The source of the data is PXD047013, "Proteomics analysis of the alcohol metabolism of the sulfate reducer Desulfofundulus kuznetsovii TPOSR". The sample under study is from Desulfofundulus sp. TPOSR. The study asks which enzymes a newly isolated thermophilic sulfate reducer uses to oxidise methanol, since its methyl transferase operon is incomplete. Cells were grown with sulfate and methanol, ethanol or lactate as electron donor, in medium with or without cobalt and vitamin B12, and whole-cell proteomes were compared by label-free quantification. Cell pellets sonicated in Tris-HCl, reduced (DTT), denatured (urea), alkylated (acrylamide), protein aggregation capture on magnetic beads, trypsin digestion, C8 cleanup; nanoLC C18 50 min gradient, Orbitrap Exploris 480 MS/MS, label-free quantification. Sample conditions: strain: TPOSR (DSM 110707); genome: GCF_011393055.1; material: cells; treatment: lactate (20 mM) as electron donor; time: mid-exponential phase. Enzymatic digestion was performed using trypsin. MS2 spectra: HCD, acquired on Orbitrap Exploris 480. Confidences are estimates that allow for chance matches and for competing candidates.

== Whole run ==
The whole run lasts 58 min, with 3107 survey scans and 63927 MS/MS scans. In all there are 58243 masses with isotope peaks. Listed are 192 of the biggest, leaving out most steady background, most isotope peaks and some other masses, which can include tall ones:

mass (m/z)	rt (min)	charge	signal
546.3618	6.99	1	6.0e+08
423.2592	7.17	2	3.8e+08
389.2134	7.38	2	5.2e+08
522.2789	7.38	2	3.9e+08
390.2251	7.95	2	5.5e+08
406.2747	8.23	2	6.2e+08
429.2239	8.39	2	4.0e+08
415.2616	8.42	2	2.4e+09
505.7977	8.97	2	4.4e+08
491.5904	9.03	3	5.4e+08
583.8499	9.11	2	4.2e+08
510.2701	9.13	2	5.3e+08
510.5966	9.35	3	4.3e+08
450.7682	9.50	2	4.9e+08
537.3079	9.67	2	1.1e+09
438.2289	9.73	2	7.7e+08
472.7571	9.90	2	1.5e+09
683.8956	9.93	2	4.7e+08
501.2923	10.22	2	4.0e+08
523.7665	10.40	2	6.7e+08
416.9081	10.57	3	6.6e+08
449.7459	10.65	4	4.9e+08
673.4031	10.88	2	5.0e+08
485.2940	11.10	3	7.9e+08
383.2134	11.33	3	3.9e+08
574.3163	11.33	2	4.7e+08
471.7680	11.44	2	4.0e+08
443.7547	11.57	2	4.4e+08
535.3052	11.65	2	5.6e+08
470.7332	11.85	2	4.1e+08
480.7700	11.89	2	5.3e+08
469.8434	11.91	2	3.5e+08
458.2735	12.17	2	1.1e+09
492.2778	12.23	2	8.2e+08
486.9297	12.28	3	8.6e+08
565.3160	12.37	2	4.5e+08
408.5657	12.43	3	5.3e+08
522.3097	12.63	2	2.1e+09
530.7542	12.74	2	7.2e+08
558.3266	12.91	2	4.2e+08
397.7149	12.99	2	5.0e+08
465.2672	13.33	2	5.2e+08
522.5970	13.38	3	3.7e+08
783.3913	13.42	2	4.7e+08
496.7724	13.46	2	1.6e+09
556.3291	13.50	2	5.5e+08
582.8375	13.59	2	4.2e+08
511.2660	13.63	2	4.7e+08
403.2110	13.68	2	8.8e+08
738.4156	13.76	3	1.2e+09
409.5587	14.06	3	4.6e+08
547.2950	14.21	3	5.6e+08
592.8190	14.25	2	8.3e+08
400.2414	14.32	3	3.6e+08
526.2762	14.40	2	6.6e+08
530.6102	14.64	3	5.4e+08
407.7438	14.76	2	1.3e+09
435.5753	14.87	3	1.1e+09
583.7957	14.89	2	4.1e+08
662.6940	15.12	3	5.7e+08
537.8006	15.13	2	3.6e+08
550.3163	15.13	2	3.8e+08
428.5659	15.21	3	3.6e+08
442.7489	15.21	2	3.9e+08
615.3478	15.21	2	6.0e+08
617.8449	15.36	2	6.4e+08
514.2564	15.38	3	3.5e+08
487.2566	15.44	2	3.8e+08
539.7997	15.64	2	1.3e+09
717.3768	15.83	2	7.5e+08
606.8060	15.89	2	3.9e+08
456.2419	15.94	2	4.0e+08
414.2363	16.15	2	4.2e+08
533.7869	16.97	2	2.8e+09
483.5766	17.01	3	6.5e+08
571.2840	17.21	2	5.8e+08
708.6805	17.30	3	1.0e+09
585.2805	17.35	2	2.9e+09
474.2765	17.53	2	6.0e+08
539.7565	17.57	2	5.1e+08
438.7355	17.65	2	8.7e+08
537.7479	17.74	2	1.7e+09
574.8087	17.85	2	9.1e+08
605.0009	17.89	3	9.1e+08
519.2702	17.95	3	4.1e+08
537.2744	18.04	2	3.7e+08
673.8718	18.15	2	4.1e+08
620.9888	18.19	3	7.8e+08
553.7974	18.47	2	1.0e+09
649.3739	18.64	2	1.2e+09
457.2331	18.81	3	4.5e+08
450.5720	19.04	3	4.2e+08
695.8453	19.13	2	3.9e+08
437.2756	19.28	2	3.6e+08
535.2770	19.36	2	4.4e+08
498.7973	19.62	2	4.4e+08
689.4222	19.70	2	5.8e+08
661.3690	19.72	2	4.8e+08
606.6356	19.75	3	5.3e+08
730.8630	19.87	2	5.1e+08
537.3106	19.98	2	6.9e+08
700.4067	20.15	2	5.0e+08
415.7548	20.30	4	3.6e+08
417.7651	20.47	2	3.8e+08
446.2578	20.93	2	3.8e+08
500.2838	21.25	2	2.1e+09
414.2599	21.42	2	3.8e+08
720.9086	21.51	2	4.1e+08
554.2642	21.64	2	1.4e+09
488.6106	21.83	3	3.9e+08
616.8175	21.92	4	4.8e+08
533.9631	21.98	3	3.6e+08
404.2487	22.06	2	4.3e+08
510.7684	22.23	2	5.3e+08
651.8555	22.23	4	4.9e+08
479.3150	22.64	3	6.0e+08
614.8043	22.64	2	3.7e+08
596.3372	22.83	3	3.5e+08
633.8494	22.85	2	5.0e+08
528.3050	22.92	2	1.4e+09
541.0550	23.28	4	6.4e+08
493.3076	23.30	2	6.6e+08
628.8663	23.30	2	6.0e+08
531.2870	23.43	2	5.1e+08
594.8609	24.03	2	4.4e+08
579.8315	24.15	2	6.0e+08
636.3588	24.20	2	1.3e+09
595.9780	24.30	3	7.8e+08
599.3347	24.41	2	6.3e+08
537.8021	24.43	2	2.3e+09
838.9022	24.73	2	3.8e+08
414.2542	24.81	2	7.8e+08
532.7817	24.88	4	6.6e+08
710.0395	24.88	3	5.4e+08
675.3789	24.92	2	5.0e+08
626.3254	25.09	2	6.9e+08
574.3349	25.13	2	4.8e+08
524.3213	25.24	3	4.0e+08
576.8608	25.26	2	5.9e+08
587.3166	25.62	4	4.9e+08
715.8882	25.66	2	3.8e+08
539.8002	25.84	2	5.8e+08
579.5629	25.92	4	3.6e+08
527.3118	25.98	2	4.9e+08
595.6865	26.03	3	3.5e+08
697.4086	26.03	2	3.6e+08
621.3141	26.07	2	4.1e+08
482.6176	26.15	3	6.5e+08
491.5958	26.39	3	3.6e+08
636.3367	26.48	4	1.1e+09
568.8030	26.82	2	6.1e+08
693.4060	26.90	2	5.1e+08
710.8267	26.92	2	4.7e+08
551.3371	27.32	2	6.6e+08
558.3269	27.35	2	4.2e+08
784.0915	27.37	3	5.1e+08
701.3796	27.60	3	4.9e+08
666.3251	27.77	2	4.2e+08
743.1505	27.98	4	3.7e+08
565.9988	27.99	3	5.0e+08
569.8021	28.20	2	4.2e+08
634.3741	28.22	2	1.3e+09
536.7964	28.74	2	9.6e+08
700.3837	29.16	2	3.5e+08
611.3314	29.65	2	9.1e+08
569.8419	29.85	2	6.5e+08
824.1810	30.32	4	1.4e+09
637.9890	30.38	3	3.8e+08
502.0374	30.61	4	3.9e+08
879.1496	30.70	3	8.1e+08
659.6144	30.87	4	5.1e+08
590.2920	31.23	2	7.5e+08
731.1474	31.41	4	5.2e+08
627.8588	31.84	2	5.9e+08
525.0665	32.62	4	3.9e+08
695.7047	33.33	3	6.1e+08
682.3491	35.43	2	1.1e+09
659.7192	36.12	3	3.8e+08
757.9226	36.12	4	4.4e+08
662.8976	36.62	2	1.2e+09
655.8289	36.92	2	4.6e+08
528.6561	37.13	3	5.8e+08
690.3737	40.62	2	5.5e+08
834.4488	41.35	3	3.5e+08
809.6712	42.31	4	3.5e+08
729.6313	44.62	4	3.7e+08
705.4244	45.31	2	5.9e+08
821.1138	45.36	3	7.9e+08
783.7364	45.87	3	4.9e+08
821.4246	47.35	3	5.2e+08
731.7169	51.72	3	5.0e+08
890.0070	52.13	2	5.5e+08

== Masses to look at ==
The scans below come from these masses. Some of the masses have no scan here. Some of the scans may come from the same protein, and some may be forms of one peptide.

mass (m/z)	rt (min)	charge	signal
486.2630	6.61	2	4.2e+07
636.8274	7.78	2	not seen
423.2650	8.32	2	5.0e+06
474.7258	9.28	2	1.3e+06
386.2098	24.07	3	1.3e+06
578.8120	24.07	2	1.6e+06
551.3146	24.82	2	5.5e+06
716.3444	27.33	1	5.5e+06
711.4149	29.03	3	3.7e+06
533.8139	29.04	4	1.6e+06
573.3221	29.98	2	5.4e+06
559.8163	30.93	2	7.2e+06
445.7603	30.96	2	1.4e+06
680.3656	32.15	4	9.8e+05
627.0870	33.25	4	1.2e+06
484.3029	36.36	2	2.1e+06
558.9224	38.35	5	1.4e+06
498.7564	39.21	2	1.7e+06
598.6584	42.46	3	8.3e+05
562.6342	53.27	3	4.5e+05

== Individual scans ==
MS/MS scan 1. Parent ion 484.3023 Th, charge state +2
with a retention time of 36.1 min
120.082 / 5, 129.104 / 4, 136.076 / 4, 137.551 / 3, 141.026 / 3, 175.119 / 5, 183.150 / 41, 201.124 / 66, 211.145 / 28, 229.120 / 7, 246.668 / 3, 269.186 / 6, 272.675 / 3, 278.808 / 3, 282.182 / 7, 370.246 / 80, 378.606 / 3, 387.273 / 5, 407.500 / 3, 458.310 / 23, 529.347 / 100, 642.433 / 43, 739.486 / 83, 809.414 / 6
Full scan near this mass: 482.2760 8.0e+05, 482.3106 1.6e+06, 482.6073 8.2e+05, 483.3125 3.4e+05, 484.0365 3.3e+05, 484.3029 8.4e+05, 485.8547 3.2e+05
Assignments: 175.119 (y(1) +R); 387.273 (y(3) +VL); 458.310 (y(4) +A); 529.347 (y(5) +A); 642.433 (y(6) +L); 739.486 (y(7) +P); 370.246 (y(7)^2); 229.120 (b(2) +DI); 201.124 (a(2)); 183.150 (int IP-CO); 211.145 (int IP); 282.182 (int PLA)
Peptide: DIPLAAVLR
Match probability: 98%
Protein: ATP-dependent helicase/nuclease subunit A (addA, A0A1M6H9V7, Desulfofundulus thermosubterraneus)

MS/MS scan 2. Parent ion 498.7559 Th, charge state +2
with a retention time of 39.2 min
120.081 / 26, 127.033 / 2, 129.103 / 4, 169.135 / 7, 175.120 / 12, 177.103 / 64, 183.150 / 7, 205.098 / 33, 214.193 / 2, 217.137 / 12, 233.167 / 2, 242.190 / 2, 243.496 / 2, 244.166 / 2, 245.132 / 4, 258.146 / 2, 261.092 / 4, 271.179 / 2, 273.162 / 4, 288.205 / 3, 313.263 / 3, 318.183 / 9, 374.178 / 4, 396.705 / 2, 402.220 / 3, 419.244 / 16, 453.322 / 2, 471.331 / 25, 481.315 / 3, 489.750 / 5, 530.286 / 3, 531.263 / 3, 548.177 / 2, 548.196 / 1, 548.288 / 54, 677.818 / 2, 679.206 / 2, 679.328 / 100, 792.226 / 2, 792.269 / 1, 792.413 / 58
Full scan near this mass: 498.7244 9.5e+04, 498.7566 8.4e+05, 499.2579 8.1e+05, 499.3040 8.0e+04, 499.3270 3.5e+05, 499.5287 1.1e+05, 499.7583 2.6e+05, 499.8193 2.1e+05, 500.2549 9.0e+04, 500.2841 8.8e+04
Assignments: 175.120 (y(1) +R); 288.205 (y(2) +L); 419.244 (y(3) +M); 548.288 (y(4) +E); 679.328 (y(5) +M); 792.413 (y(6) +L); 205.098 (b(2) +GF); 318.183 (b(3) +L); 271.179 (y(2)-NH3); 402.220 (y(3)-NH3); 531.263 (y(4)-NH3); 177.103 (a(2)); 489.750 (precursor-H2O^2); 217.137 (int LM-CO); 245.132 (int LM); 261.092 (int ME); 374.178 (int LME); 120.081 (imm(F))
Peptide: GFLMEMLR
Match probability: 99%
Protein: a variant or close relative of dTDP-4-dehydrorhamnose 3,5-epimerase (GFC01_03820, A0A6N7IN45, Desulfofundulus thermobenzoicus)

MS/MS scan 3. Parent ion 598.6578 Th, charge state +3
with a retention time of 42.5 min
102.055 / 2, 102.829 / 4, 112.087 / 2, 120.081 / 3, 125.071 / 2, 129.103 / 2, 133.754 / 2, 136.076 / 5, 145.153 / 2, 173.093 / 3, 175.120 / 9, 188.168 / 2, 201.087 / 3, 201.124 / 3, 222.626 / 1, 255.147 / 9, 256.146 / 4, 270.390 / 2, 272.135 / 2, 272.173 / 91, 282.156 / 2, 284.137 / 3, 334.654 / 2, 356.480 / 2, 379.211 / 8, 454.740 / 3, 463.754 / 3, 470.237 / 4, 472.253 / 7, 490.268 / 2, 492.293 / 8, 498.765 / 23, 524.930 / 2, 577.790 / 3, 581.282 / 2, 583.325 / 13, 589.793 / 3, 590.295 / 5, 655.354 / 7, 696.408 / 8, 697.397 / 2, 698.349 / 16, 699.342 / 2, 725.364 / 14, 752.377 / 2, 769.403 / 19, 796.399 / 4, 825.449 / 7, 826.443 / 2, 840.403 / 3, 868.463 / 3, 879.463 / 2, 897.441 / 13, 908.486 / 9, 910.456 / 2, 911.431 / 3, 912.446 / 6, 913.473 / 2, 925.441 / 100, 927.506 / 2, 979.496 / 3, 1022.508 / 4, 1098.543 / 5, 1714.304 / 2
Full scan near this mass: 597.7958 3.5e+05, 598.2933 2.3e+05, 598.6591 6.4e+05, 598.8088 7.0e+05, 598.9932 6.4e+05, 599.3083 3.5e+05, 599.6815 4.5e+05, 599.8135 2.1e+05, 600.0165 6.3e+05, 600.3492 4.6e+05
Assignments: 175.120 (y(1) +R); 379.211 (y(3) +FG); 492.293 (y(4) +L); 655.354 (y(5) +Y); 769.403 (y(6) +N); 868.463 (y(7) +V); 1098.543 (y(9) +ET); 470.237 (b(4)); 583.325 (b(5) +I); 696.408 (b(6) +L); 825.449 (b(7) +E); 463.754 (b(8)^2 +T); 752.377 (y(6)-NH3); 908.486 (b(8)-H2O); 454.740 (b(8)-H2O^2); 490.268 (int VNYL); 102.055 (imm(E)); 112.087 (imm(R-NH3)); 120.081 (imm(F)); 136.076 (imm(Y))
Peptide: SRPEILETVNYLFGR
Match probability: 99%
Protein: ATP-dependent helicase/nuclease subunit A (addA, A0A1M6H9V7, Desulfofundulus thermosubterraneus)

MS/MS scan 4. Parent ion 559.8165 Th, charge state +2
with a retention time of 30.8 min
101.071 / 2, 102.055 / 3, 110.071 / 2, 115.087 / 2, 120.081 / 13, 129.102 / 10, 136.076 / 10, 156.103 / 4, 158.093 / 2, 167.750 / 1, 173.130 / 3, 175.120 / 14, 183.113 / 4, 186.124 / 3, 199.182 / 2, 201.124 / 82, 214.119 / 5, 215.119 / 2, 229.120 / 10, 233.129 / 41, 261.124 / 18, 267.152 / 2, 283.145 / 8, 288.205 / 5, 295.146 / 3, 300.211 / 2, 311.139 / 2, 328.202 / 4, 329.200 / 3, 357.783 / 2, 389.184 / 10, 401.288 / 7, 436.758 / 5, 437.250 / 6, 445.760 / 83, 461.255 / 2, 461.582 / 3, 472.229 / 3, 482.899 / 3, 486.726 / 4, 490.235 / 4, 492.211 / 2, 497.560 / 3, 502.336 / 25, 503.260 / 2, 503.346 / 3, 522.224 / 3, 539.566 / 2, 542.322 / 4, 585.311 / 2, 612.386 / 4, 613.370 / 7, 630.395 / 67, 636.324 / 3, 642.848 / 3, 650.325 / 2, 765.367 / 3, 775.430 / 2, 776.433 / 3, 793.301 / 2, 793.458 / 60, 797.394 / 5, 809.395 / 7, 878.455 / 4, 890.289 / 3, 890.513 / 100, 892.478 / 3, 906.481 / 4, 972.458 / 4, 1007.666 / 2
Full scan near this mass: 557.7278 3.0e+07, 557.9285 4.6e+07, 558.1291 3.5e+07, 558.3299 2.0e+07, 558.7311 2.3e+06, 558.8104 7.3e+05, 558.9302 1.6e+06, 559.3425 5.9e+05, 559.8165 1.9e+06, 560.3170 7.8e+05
Assignments: 175.120 (y(1) +R); 288.205 (y(2) +I); 401.288 (y(3) +L); 502.336 (y(4) +T); 630.395 (y(5) +Q); 793.458 (y(6) +Y); 890.513 (y(7) +P); 445.760 (y(7)^2); 229.120 (b(2) +DI); 158.093 (y(1)-NH3); 612.386 (y(5)-H2O); 613.370 (y(5)-NH3); 776.433 (y(6)-NH3); 436.758 (y(7)-H2O^2); 437.250 (y(7)-NH3^2); 201.124 (a(2)); 233.129 (int PY-CO); 261.124 (int PY); 389.184 (int PYQ); 490.235 (int PYQT); 101.071 (imm(Q)); 136.076 (imm(Y))
Peptide: DIPYQTLIR
Match probability: 99%
Protein: Uncharacterized protein (GFC01_09490, A0A6N7ISK4, Desulfofundulus thermobenzoicus)

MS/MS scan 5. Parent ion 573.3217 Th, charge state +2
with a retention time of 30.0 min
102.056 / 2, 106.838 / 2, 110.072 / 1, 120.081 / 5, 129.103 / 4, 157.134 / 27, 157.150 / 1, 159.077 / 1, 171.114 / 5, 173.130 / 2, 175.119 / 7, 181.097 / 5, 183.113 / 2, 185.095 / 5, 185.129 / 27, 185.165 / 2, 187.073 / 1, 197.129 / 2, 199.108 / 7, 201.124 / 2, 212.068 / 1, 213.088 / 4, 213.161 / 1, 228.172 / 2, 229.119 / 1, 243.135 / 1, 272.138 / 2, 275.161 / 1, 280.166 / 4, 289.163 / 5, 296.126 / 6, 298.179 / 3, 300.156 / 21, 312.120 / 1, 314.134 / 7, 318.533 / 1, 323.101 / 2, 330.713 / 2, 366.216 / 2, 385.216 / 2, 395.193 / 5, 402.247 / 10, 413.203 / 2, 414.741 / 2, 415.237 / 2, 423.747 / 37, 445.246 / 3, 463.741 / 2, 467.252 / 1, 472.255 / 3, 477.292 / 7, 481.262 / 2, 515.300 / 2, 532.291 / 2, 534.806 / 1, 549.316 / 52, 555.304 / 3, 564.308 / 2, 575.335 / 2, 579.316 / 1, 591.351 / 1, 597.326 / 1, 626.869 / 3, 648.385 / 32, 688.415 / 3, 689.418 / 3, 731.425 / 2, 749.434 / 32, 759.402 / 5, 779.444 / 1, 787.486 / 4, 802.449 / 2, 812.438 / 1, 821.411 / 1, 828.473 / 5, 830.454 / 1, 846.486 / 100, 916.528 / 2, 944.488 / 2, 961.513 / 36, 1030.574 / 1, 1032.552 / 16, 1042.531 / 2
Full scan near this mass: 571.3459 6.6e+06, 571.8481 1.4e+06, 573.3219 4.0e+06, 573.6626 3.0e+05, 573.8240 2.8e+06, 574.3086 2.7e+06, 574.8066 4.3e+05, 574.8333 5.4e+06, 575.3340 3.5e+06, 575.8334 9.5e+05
Assignments: 175.119 (y(1) +R); 289.163 (y(2) +N); 402.247 (y(3) +L); 549.316 (y(4) +F); 648.385 (y(5) +V); 749.434 (y(6) +T); 846.486 (y(7) +P); 423.747 (y(7)^2); 961.513 (y(8) +D); 481.262 (y(8)^2); 1032.552 (y(9) +A); 185.129 (b(2) +LA); 300.156 (b(3) +D); 597.326 (b(6) +PTV); 272.138 (y(2)-NH3); 532.291 (y(4)-NH3); 731.425 (y(6)-H2O); 366.216 (y(6)-H2O^2); 828.473 (y(7)-H2O); 414.741 (y(7)-H2O^2); 415.237 (y(7)-NH3^2); 944.488 (y(8)-NH3); 472.255 (y(8)-H2O^2); 579.316 (b(6)-H2O); 157.134 (a(2)); 159.077 (int AD-CO); 171.114 (int PT-CO); 173.130 (int TV-CO); 181.097 (int PT-H2O); 183.113 (int TV-H2O); 187.073 (int AD); 199.108 (int PT); 201.124 (int TV); 213.088 (int DP); 280.166 (int PTV-H2O); 296.126 (int DPT-H2O); 298.179 (int PTV); 314.134 (int DPT); 413.203 (int DPTV); 445.246 (int PTVF); 120.081 (imm(F))
Peptide: LADPTVFLNR
Match probability: 99%
Protein: ATP-dependent helicase/nuclease subunit A (addA, A0A1M6H9V7, Desulfofundulus thermosubterraneus)

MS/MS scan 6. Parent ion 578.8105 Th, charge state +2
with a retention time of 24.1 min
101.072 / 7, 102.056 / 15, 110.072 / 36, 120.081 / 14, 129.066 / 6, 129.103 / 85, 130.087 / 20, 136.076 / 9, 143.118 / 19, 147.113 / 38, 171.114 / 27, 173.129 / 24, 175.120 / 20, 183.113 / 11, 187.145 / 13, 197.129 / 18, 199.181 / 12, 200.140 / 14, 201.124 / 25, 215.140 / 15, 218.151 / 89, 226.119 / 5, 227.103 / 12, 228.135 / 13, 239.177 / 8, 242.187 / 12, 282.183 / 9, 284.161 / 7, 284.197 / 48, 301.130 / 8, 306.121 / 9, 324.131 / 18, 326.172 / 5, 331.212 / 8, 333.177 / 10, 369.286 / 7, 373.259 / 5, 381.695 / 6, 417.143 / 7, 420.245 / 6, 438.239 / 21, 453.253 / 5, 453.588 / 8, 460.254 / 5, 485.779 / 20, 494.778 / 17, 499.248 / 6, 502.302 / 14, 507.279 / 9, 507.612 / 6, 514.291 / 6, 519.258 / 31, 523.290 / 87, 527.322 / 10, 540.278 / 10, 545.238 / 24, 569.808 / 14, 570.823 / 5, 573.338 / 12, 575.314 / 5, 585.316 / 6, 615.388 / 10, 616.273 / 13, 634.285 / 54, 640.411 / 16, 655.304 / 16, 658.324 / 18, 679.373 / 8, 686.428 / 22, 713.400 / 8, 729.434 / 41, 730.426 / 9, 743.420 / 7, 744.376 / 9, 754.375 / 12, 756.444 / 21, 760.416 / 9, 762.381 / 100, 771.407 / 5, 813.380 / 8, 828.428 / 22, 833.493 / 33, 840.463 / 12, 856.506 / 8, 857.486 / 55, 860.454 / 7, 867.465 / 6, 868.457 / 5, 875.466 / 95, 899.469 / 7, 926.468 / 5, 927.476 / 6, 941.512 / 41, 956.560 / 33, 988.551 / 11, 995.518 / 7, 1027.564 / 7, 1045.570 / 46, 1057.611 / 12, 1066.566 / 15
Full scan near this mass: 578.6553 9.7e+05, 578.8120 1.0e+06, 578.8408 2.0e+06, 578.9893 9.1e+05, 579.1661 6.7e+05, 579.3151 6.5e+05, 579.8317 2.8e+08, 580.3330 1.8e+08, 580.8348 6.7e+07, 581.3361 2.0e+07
Assignments: 175.120 (y(1) +R); 331.212 (y(3) +GV); 460.254 (y(4) +E); 573.338 (y(5) +L); 686.428 (y(6) +L); 833.493 (y(7) +F); 485.779 (y(8)^2 +H); 1027.564 (y(9) +G); 514.291 (y(9)^2); 324.131 (b(3) +EGH); 306.121 (b(3)-H2O); 102.056 (a(1)); 569.808 (precursor-H2O^2); 110.072 (imm(H)); 120.081 (imm(F))
Peptide: EGHFLLEGVR
Match probability: 90%
Protein: RNA methyltransferase, TrmH family (SAMN02745219_01384, A0A1M6F6S4, Desulfofundulus thermosubterraneus)
Probable co-eluting peptide: VTVQNLEVVR (2+, m/z 578.84): 201.124 (b(2)); 373.259 (y(3)); 502.302 (y(4)); 615.388 (y(5)); 729.434 (y(6)); 857.486 (y(7)); 956.560 (y(8)); 1057.611 (y(9))

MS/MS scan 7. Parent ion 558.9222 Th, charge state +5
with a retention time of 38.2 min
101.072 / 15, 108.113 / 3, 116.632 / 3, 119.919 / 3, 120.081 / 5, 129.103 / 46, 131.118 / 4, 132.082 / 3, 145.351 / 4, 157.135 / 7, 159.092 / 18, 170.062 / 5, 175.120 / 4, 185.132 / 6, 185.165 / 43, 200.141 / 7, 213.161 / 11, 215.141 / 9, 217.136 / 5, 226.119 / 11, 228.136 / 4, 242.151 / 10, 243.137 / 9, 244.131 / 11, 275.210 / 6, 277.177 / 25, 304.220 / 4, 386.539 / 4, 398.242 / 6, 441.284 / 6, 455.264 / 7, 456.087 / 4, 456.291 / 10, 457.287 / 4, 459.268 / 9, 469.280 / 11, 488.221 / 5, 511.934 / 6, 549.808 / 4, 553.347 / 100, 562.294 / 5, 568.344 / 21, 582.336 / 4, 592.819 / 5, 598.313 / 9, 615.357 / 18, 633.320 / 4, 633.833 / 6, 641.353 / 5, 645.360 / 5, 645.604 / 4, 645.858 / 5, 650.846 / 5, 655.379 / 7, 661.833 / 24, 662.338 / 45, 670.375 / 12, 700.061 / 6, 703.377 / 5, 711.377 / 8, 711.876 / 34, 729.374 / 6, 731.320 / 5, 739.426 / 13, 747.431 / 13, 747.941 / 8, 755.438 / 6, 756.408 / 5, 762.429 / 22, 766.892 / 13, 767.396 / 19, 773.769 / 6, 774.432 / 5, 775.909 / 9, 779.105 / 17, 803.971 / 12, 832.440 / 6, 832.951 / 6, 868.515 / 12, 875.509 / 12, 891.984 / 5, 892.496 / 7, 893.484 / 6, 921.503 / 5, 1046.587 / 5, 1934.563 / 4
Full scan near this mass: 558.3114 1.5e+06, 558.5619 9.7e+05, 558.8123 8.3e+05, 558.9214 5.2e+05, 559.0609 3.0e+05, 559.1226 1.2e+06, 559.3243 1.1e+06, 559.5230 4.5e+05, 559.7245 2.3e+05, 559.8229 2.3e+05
Assignments: 175.120 (y(1) +R); 456.291 (y(4) +ALP); 553.347 (y(5) +P); 277.177 (y(5)^2); 739.426 (y(6) +W); 655.379 (y(11)^2); 747.431 (y(13)^2 +AL); 803.971 (y(14)^2 +L); 213.161 (b(2) +LV); 592.819 (b(10)^2); 779.105 (b(20)^3); 185.165 (a(2)); 101.072 (imm(Q)); 120.081 (imm(F)); 159.092 (imm(W))
Peptide: LVDKPFQDLQLALKEGQKWPALPR
Match probability: 90%
Protein: ATP-dependent helicase/nuclease subunit A (addA, A0A1M6H9V7, Desulfofundulus thermosubterraneus)
Probable co-eluting peptide: LAGGVAVIQVGAATETEMKEKK (4+, m/z 558.31): 242.151 (b(3)); 275.210 (y(2)); 398.242 (b(5)); 469.280 (b(6)); 568.344 (b(7)); 893.484 (y(7))

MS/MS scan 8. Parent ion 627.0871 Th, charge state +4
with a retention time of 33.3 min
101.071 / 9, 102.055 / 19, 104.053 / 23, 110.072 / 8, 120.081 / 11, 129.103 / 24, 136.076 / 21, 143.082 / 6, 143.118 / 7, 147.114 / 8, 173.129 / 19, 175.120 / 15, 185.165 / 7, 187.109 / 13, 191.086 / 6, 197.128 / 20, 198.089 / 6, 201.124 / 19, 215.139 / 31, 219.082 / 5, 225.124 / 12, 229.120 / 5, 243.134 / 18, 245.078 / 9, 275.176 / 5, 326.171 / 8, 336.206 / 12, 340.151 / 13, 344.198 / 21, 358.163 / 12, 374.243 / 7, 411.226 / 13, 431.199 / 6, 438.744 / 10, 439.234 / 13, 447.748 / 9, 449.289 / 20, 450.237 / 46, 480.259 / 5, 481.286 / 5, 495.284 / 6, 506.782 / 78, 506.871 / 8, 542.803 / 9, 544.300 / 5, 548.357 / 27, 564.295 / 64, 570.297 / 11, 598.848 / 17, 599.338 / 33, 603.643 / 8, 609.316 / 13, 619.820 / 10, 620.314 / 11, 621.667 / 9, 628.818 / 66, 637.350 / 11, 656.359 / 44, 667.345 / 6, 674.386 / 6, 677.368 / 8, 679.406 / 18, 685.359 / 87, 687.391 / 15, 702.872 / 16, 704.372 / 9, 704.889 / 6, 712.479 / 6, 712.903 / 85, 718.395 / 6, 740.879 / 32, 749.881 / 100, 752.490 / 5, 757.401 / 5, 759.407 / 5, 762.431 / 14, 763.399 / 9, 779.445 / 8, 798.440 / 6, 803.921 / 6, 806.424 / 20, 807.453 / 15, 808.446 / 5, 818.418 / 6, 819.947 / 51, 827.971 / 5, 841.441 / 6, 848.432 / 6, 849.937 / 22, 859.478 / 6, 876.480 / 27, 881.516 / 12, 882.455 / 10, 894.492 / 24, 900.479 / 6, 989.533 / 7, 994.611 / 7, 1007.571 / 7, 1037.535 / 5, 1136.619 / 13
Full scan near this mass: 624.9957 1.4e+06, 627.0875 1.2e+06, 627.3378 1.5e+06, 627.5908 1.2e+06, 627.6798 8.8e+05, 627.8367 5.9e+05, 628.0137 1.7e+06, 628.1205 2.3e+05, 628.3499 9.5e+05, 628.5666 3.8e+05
Assignments: 175.120 (y(1) +R); 687.391 (y(6)); 344.198 (y(6)^2); 450.237 (y(8)^2 +PD); 506.782 (y(9)^2 +L); 564.295 (y(10)^2 +D); 628.818 (y(11)^2 +E); 685.359 (y(12)^2 +L); 749.881 (y(13)^2 +E); 806.424 (y(14)^2 +L); 849.937 (y(15)^2 +S); 336.206 (b(3) +VVH); 449.289 (b(4) +L); 548.357 (b(5) +V); 679.406 (b(6) +M); 807.453 (b(7) +Q); 894.492 (b(8) +S); 447.748 (b(8)^2); 1007.571 (b(9) +L); 1136.619 (b(10) +E); 803.921 (b(14)^2); 882.455 (y(8)-NH3); 619.820 (y(11)-H2O^2); 740.879 (y(13)-H2O^2); 876.480 (b(8)-H2O); 438.744 (b(8)-H2O^2); 439.234 (b(8)-NH3^2); 495.284 (b(9)-H2O^2); 173.129 (int SL-CO); 201.124 (int SL); 215.139 (int LE-CO); 225.124 (int LE-H2O); 229.120 (int DL); 243.134 (int LE); 245.078 (int ED); 326.171 (int DLP); 340.151 (int LED-H2O); 358.163 (int LED); 101.071 (imm(Q)); 102.055 (imm(E)); 104.053 (imm(M)); 110.072 (imm(H))
Peptide: VVHLVMQSLELEDLPDEAGVRR
Match probability: 99%
Protein: ATP-dependent helicase/nuclease subunit A (addA, A0A1M6H9V7, Desulfofundulus thermosubterraneus)

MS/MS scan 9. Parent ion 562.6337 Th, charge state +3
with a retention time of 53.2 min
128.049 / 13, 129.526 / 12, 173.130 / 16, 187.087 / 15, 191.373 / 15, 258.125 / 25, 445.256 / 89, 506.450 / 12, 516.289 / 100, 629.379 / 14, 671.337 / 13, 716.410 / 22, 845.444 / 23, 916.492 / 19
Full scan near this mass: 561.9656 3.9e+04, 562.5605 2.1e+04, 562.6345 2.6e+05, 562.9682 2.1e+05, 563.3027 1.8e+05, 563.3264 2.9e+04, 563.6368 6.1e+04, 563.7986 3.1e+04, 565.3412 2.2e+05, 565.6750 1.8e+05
Assignments: 445.256 (y(5)); 516.289 (y(6) +A); 629.379 (y(7) +L); 716.410 (y(8) +S); 845.444 (y(9) +E); 916.492 (y(10) +A); 258.125 (b(2) +AW); 671.337 (b(5) +LNW)
Peptide: AWLNWVAESLAGAAAR
Match probability: 99%
Protein: ATP-dependent helicase/nuclease subunit A (addA, A0A1M6H9V7, Desulfofundulus thermosubterraneus)

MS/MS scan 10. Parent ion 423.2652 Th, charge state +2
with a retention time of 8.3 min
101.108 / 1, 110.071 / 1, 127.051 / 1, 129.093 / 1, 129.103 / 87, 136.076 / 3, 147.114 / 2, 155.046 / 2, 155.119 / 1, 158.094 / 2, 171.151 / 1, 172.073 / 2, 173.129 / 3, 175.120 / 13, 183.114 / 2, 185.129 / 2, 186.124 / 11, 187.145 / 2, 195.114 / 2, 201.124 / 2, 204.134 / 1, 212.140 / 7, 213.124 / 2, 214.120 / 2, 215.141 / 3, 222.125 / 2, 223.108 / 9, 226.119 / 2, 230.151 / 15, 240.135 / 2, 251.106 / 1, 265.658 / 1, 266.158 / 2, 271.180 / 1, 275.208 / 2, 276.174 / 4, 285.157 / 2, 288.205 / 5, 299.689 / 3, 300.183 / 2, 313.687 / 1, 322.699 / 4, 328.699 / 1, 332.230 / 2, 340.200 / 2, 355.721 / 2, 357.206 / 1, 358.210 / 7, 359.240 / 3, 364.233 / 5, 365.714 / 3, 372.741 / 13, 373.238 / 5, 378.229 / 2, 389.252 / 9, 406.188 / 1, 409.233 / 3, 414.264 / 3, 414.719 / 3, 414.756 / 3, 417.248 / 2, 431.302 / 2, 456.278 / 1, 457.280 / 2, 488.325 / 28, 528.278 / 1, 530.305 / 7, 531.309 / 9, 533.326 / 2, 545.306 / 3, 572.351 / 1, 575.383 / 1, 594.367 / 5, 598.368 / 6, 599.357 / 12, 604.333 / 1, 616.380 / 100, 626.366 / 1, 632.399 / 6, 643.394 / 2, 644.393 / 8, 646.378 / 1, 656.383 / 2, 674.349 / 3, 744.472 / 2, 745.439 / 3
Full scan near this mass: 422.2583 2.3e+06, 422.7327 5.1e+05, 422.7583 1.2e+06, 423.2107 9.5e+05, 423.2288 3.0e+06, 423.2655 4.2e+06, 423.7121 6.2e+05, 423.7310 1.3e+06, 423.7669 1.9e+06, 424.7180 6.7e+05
Assignments: 175.120 (y(1) +R); 288.205 (y(2) +L); 389.252 (y(3) +T); 488.325 (y(4) +V); 616.380 (y(5) +Q); 744.472 (y(6) +K); 372.741 (y(6)^2); 230.151 (b(2) +TK); 358.210 (b(3) +Q); 457.280 (b(4) +V); 158.094 (y(1)-NH3); 271.180 (y(2)-NH3); 598.368 (y(5)-H2O); 599.357 (y(5)-NH3); 299.689 (y(5)-H2O^2); 300.183 (y(5)-NH3^2); 212.140 (b(2)-H2O); 213.124 (b(2)-NH3); 340.200 (b(3)-H2O); 414.264 (precursor-H2O^2); 414.756 (precursor-NH3^2); 173.129 (int VT-CO); 183.114 (int VT-H2O); 187.145 (int TL-CO); 201.124 (int VT); 215.141 (int TL); 101.108 (imm(K))
Peptide: TKQVTLR
Match probability: 99%
Protein: Uncharacterized protein (GFC01_09490, A0A6N7ISK4, Desulfofundulus thermobenzoicus)

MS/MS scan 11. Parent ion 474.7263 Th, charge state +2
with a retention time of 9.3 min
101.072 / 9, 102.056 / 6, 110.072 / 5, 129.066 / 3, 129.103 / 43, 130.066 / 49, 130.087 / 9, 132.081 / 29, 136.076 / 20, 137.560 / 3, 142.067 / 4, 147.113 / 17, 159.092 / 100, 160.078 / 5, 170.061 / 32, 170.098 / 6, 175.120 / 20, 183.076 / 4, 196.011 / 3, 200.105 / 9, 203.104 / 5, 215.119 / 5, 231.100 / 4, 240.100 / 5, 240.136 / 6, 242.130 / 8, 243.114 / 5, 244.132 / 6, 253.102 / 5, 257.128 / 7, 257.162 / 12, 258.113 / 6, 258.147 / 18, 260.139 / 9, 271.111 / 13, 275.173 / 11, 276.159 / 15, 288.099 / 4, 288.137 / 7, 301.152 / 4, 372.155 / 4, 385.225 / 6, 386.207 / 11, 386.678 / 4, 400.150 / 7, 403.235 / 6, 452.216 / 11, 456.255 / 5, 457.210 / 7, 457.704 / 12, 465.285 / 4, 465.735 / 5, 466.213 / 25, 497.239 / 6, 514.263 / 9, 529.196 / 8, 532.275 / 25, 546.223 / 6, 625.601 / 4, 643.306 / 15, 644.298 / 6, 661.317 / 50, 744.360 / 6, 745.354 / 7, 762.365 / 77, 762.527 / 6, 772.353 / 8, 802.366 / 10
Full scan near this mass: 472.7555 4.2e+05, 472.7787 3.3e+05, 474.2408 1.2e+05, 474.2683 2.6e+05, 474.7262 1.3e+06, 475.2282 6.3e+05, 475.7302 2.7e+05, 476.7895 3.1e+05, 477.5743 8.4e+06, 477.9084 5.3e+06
Assignments: 147.113 (y(1) +K); 275.173 (y(2) +Q); 403.235 (y(3) +Q); 532.275 (y(4) +E); 661.317 (y(5) +E); 762.365 (y(6) +T); 288.137 (b(2) +WT); 546.223 (b(4) +EE); 129.103 (y(1)-H2O); 130.087 (y(1)-NH3); 257.162 (y(2)-H2O); 258.147 (y(2)-NH3); 386.207 (y(3)-NH3); 514.263 (y(4)-H2O); 643.306 (y(5)-H2O); 644.298 (y(5)-NH3); 744.360 (y(6)-H2O); 260.139 (a(2)); 466.213 (precursor-NH3^2); 203.104 (int TE-CO); 231.100 (int TE); 257.128 (int QQ); 101.072 (imm(Q)); 102.056 (imm(E)); 159.092 (imm(W))
Peptide: WTEEQQK
Match probability: 99%
Protein: ATP-dependent helicase/nuclease subunit A (addA, A0A1M6H9V7, Desulfofundulus thermosubterraneus)

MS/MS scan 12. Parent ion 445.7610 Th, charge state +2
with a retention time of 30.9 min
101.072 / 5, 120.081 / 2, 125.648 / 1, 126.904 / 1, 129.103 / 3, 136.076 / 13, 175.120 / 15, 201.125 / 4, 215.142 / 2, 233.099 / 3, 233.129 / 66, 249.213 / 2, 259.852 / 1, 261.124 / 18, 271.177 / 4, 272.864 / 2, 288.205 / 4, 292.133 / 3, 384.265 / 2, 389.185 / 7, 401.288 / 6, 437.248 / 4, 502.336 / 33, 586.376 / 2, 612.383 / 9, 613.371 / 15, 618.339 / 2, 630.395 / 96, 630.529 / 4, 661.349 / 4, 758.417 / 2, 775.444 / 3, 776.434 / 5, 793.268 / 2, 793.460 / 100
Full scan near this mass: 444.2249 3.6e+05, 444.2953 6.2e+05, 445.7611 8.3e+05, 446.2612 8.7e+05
Compared with scan 4, this peptide measures about 228.11 Da lighter. The peaks in common include that scan's y(1), y(2), y(3), y(4), y(5) and y(6).
Assignments: 175.120 (y(1) +R); 288.205 (y(2) +I); 401.288 (y(3) +L); 502.336 (y(4) +T); 630.395 (y(5) +Q); 793.460 (y(6) +Y); 261.124 (b(2) +PY); 389.185 (b(3) +Q); 271.177 (y(2)-NH3); 384.265 (y(3)-NH3); 612.383 (y(5)-H2O); 613.371 (y(5)-NH3); 775.444 (y(6)-H2O); 776.434 (y(6)-NH3); 233.129 (a(2)); 437.248 (precursor-NH3^2); 292.133 (int YQ); 101.072 (imm(Q)); 136.076 (imm(Y))
Peptide: PYQTLIR
Match probability: 99%
Protein: Uncharacterized protein (GFC01_09490, A0A6N7ISK4, Desulfofundulus thermobenzoicus)

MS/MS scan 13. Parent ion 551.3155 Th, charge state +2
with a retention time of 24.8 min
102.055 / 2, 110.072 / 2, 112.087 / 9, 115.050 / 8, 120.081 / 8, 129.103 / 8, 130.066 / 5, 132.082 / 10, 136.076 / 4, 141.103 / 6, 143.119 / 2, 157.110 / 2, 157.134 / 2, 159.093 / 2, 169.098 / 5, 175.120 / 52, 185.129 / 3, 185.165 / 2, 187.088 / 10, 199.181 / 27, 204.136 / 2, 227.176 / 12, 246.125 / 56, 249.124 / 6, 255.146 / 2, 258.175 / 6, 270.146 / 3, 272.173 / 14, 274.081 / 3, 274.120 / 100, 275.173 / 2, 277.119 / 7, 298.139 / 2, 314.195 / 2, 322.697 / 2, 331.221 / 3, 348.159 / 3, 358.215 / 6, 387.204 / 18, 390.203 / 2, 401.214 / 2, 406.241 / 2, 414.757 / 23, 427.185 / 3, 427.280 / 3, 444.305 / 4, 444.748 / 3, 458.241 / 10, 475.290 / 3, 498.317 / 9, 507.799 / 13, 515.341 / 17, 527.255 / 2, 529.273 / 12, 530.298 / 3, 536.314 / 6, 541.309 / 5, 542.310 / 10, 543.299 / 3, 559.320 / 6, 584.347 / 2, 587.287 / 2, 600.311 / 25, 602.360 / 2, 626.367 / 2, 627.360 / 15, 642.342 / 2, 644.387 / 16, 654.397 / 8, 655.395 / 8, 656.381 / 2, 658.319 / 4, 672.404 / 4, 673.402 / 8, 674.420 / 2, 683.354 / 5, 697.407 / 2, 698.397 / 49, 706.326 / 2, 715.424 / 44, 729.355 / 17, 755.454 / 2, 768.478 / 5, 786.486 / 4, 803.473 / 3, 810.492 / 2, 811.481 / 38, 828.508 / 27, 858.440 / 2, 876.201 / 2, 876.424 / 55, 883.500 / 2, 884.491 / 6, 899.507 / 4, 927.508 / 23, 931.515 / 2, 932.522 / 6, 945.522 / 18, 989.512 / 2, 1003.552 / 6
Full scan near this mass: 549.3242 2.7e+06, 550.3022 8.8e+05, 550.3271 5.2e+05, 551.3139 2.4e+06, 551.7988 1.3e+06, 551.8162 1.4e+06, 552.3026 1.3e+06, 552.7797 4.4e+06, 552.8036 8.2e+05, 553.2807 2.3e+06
Assignments: 175.120 (y(1) +R); 331.221 (y(2) +R); 444.305 (y(3) +I); 515.341 (y(4) +A); 258.175 (y(4)^2); 644.387 (y(5) +E); 322.697 (y(5)^2); 715.424 (y(6) +A); 358.215 (y(6)^2); 828.508 (y(7) +I); 414.757 (y(7)^2); 507.799 (y(8)^2 +W); 274.120 (b(2) +SW); 387.204 (b(3) +I); 458.241 (b(4) +A); 587.287 (b(5) +E); 658.319 (b(6) +A); 927.508 (b(8) +IR); 157.110 (y(1)-H2O); 314.195 (y(2)-NH3); 427.280 (y(3)-NH3); 498.317 (y(4)-NH3); 627.360 (y(5)-NH3); 697.407 (y(6)-H2O); 698.397 (y(6)-NH3); 810.492 (y(7)-H2O); 811.481 (y(7)-NH3); 406.241 (y(7)-NH3^2); 246.125 (a(2)); 899.507 (a(8)); 542.310 (precursor-H2O^2); 157.134 (int IA-CO); 185.129 (int IA); 102.055 (imm(E)); 112.087 (imm(R-NH3)); 159.093 (imm(W))
Peptide: SWIAEAIRR
Match probability: 99%
Protein: Uncharacterized protein (GFC01_09490, A0A6N7ISK4, Desulfofundulus thermobenzoicus)

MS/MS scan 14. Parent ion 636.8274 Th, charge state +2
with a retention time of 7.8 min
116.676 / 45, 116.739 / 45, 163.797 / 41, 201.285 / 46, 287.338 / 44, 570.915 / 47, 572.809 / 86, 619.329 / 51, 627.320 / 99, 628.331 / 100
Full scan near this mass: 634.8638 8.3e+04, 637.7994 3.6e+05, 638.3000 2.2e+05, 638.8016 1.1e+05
Assignments: none made
Peptide: no reliable match

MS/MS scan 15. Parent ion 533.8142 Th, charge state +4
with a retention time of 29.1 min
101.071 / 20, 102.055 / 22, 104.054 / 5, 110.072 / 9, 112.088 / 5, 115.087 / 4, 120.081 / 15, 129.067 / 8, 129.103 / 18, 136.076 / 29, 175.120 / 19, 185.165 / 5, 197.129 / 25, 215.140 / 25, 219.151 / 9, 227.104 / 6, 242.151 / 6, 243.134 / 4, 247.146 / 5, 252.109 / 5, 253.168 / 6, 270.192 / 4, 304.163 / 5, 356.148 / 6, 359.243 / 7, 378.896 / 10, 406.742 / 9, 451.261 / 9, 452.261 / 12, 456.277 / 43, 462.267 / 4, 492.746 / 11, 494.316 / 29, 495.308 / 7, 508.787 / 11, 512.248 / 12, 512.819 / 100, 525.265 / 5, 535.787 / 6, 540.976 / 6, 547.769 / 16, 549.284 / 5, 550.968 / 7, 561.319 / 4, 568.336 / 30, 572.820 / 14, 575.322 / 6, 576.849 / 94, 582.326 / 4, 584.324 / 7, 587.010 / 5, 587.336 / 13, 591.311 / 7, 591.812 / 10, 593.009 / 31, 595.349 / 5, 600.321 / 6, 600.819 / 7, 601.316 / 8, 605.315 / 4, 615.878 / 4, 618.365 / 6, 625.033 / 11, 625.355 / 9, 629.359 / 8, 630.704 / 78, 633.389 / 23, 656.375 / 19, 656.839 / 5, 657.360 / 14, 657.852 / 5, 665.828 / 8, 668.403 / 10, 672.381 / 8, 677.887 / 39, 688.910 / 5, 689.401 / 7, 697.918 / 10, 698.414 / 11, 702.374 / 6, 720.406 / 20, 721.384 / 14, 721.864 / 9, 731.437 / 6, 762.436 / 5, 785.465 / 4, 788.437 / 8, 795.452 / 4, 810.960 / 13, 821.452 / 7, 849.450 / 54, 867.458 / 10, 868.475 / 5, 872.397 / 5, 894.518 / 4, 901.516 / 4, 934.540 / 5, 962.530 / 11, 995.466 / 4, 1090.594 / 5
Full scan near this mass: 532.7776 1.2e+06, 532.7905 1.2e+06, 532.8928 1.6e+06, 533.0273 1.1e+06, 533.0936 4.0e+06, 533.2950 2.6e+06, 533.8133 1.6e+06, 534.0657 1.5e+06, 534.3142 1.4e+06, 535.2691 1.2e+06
Assignments: 175.120 (y(1) +R); 359.243 (y(3) +IA); 656.375 (y(6) +PAE); 406.742 (y(7)^2 +R); 456.277 (y(8)^2 +V); 512.819 (y(9)^2 +L); 576.849 (y(10)^2 +Q); 633.389 (y(11)^2 +L); 697.918 (y(12)^2 +E); 762.436 (y(13)^2 +E); 810.960 (y(14)^2 +P); 540.976 (y(14)^3); 593.009 (y(15)^3 +R); 630.704 (y(16)^3 +L); 668.403 (y(17)^3 +I); 243.134 (b(2) +EI); 867.458 (b(7)); 795.452 (y(7)-NH3); 894.518 (y(8)-NH3); 568.336 (y(10)-NH3^2); 688.910 (y(12)-H2O^2); 689.401 (y(12)-NH3^2); 494.316 (b(4)-H2O); 720.406 (b(6)-H2O); 721.384 (b(6)-NH3); 849.450 (b(7)-H2O); 962.530 (b(8)-H2O); 1090.594 (b(9)-H2O); 102.055 (a(1)); 215.140 (a(2)); 227.104 (int PE); 242.151 (int LQ); 270.192 (int LR); 356.148 (int PEE); 512.248 (int RPEE); 101.071 (imm(Q)); 112.088 (imm(R-NH3)); 698.414 (y(12)^2 13C)
Peptide: EILRPEELQLVRPAEIAR
Match probability: 99%
Protein: ATP-dependent helicase/nuclease subunit A (addA, A0A1M6H9V7, Desulfofundulus thermosubterraneus)

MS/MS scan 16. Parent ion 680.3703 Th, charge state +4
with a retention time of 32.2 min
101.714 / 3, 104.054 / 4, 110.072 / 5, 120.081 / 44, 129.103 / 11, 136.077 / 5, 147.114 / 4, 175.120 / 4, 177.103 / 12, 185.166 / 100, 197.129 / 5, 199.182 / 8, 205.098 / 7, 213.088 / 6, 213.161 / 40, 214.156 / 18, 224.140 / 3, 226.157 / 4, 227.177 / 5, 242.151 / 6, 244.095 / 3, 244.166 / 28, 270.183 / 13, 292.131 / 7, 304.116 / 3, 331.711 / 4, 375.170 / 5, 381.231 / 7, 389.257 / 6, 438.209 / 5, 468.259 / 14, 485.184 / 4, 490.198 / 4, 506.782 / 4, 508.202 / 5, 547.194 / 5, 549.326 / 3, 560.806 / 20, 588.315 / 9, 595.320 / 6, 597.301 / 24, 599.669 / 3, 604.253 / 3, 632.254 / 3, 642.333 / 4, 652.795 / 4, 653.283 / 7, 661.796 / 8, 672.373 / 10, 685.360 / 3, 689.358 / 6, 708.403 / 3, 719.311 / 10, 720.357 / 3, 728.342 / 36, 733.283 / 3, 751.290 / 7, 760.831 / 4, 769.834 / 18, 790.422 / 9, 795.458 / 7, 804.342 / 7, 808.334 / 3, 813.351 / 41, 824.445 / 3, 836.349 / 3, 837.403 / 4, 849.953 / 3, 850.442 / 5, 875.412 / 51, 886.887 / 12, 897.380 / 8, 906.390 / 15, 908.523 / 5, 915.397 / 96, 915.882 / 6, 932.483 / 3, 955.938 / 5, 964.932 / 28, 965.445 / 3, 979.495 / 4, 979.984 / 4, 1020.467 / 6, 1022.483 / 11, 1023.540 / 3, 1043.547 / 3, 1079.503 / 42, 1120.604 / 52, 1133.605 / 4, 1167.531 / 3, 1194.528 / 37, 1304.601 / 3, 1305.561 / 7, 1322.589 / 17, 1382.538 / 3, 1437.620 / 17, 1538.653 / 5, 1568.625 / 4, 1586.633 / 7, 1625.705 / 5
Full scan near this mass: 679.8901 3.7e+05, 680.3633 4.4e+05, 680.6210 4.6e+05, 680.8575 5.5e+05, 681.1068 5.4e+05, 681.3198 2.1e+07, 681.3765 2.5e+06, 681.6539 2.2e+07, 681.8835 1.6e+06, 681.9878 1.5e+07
Compared with scan 8, this peptide measures about 213.13 Da heavier. Shared peaks include that scan's y(1), y(9)^2, y(12)^2 and y(15)^2. Shifted by that mass: scan 8's b(3) to 549.326 (b(5) here).
Assignments: 175.120 (y(1) +R); 506.782 (y(9)^2); 685.360 (y(12)^2 +LED); 849.953 (y(15)^2 +SLE); 979.495 (y(17)^2 +MQ); 549.326 (b(5)); 331.711 (b(6)^2 +L); 104.054 (imm(M)); 110.072 (imm(H))
Peptide: GRVVHLVMQSLELEDLPDEAGVRR
Match probability: 90%
Protein: ATP-dependent helicase/nuclease subunit A (addA, A0A1M6H9V7, Desulfofundulus thermosubterraneus)
Probable co-eluting peptide: IVGFSTDQDGFFMESHPK (3+, m/z 681.32): 147.114 (y(1)); 213.161 (b(2)); 244.166 (y(2)); 270.183 (b(3)); 468.259 (y(4)); 597.301 (y(5)); 720.357 (b(7)); 728.342 (y(6)); 875.412 (y(7)); 1020.467 (b(10)); 1022.483 (y(8)); 1079.503 (y(9)); 1167.531 (b(11)); 1194.528 (y(10)); 1322.589 (y(11)); 1437.620 (y(12)); 1625.705 (y(14))

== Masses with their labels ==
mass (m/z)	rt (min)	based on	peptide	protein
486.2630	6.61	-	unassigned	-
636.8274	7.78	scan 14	unassigned	-
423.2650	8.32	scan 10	TKQVTLR	Uncharacterized protein (A0A6N7ISK4)
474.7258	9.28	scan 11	WTEEQQK	addA
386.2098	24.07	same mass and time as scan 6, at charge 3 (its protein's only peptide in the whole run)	EGHFLLEGVR	RNA methyltransferase, TrmH family (A0A1M6F6S4) (rests on one peptide)
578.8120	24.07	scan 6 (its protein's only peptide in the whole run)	EGHFLLEGVR	RNA methyltransferase, TrmH family (A0A1M6F6S4) (rests on one peptide)
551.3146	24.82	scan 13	SWIAEAIRR	Uncharacterized protein (A0A6N7ISK4)
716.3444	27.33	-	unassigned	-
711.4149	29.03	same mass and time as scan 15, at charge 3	EILRPEELQLVRPAEIAR	addA
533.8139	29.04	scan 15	EILRPEELQLVRPAEIAR	addA
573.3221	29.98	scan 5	LADPTVFLNR	addA
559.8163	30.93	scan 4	DIPYQTLIR	Uncharacterized protein (A0A6N7ISK4)
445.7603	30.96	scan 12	PYQTLIR	Uncharacterized protein (A0A6N7ISK4)
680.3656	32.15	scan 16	GRVVHLVMQSLELEDLPDEAGVRR	addA
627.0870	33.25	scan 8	VVHLVMQSLELEDLPDEAGVRR	addA
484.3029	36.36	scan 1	DIPLAAVLR	addA
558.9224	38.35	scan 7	LVDKPFQDLQLALKEGQKWPALPR	addA
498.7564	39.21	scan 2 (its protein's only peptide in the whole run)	GFLMEMLR	a variant or close relative of dTDP-4-dehydrorhamnose 3,5-epimerase (A0A6N7IN45) (rests on one peptide)
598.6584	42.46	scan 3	SRPEILETVNYLFGR	addA
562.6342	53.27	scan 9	AWLNWVAESLAGAAAR	addA

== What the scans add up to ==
- Scans 1, 3, 5, 7, 8, 9, 11, 15 and 16: 9 peptides of ATP-dependent helicase/nuclease subunit A (addA, A0A1M6H9V7, Desulfofundulus thermosubterraneus). These scans cover residues 6-12, 197-212, 271-294, 459-468, 495-509, 672-680, 1134-1157 and 1166-1183 of its 1304 residues.
- Scans 4, 10, 12 and 13: 4 peptides of Uncharacterized protein (GFC01_09490, A0A6N7ISK4, Desulfofundulus thermobenzoicus). These scans cover residues 61-67 and 84-101 of its 107 residues.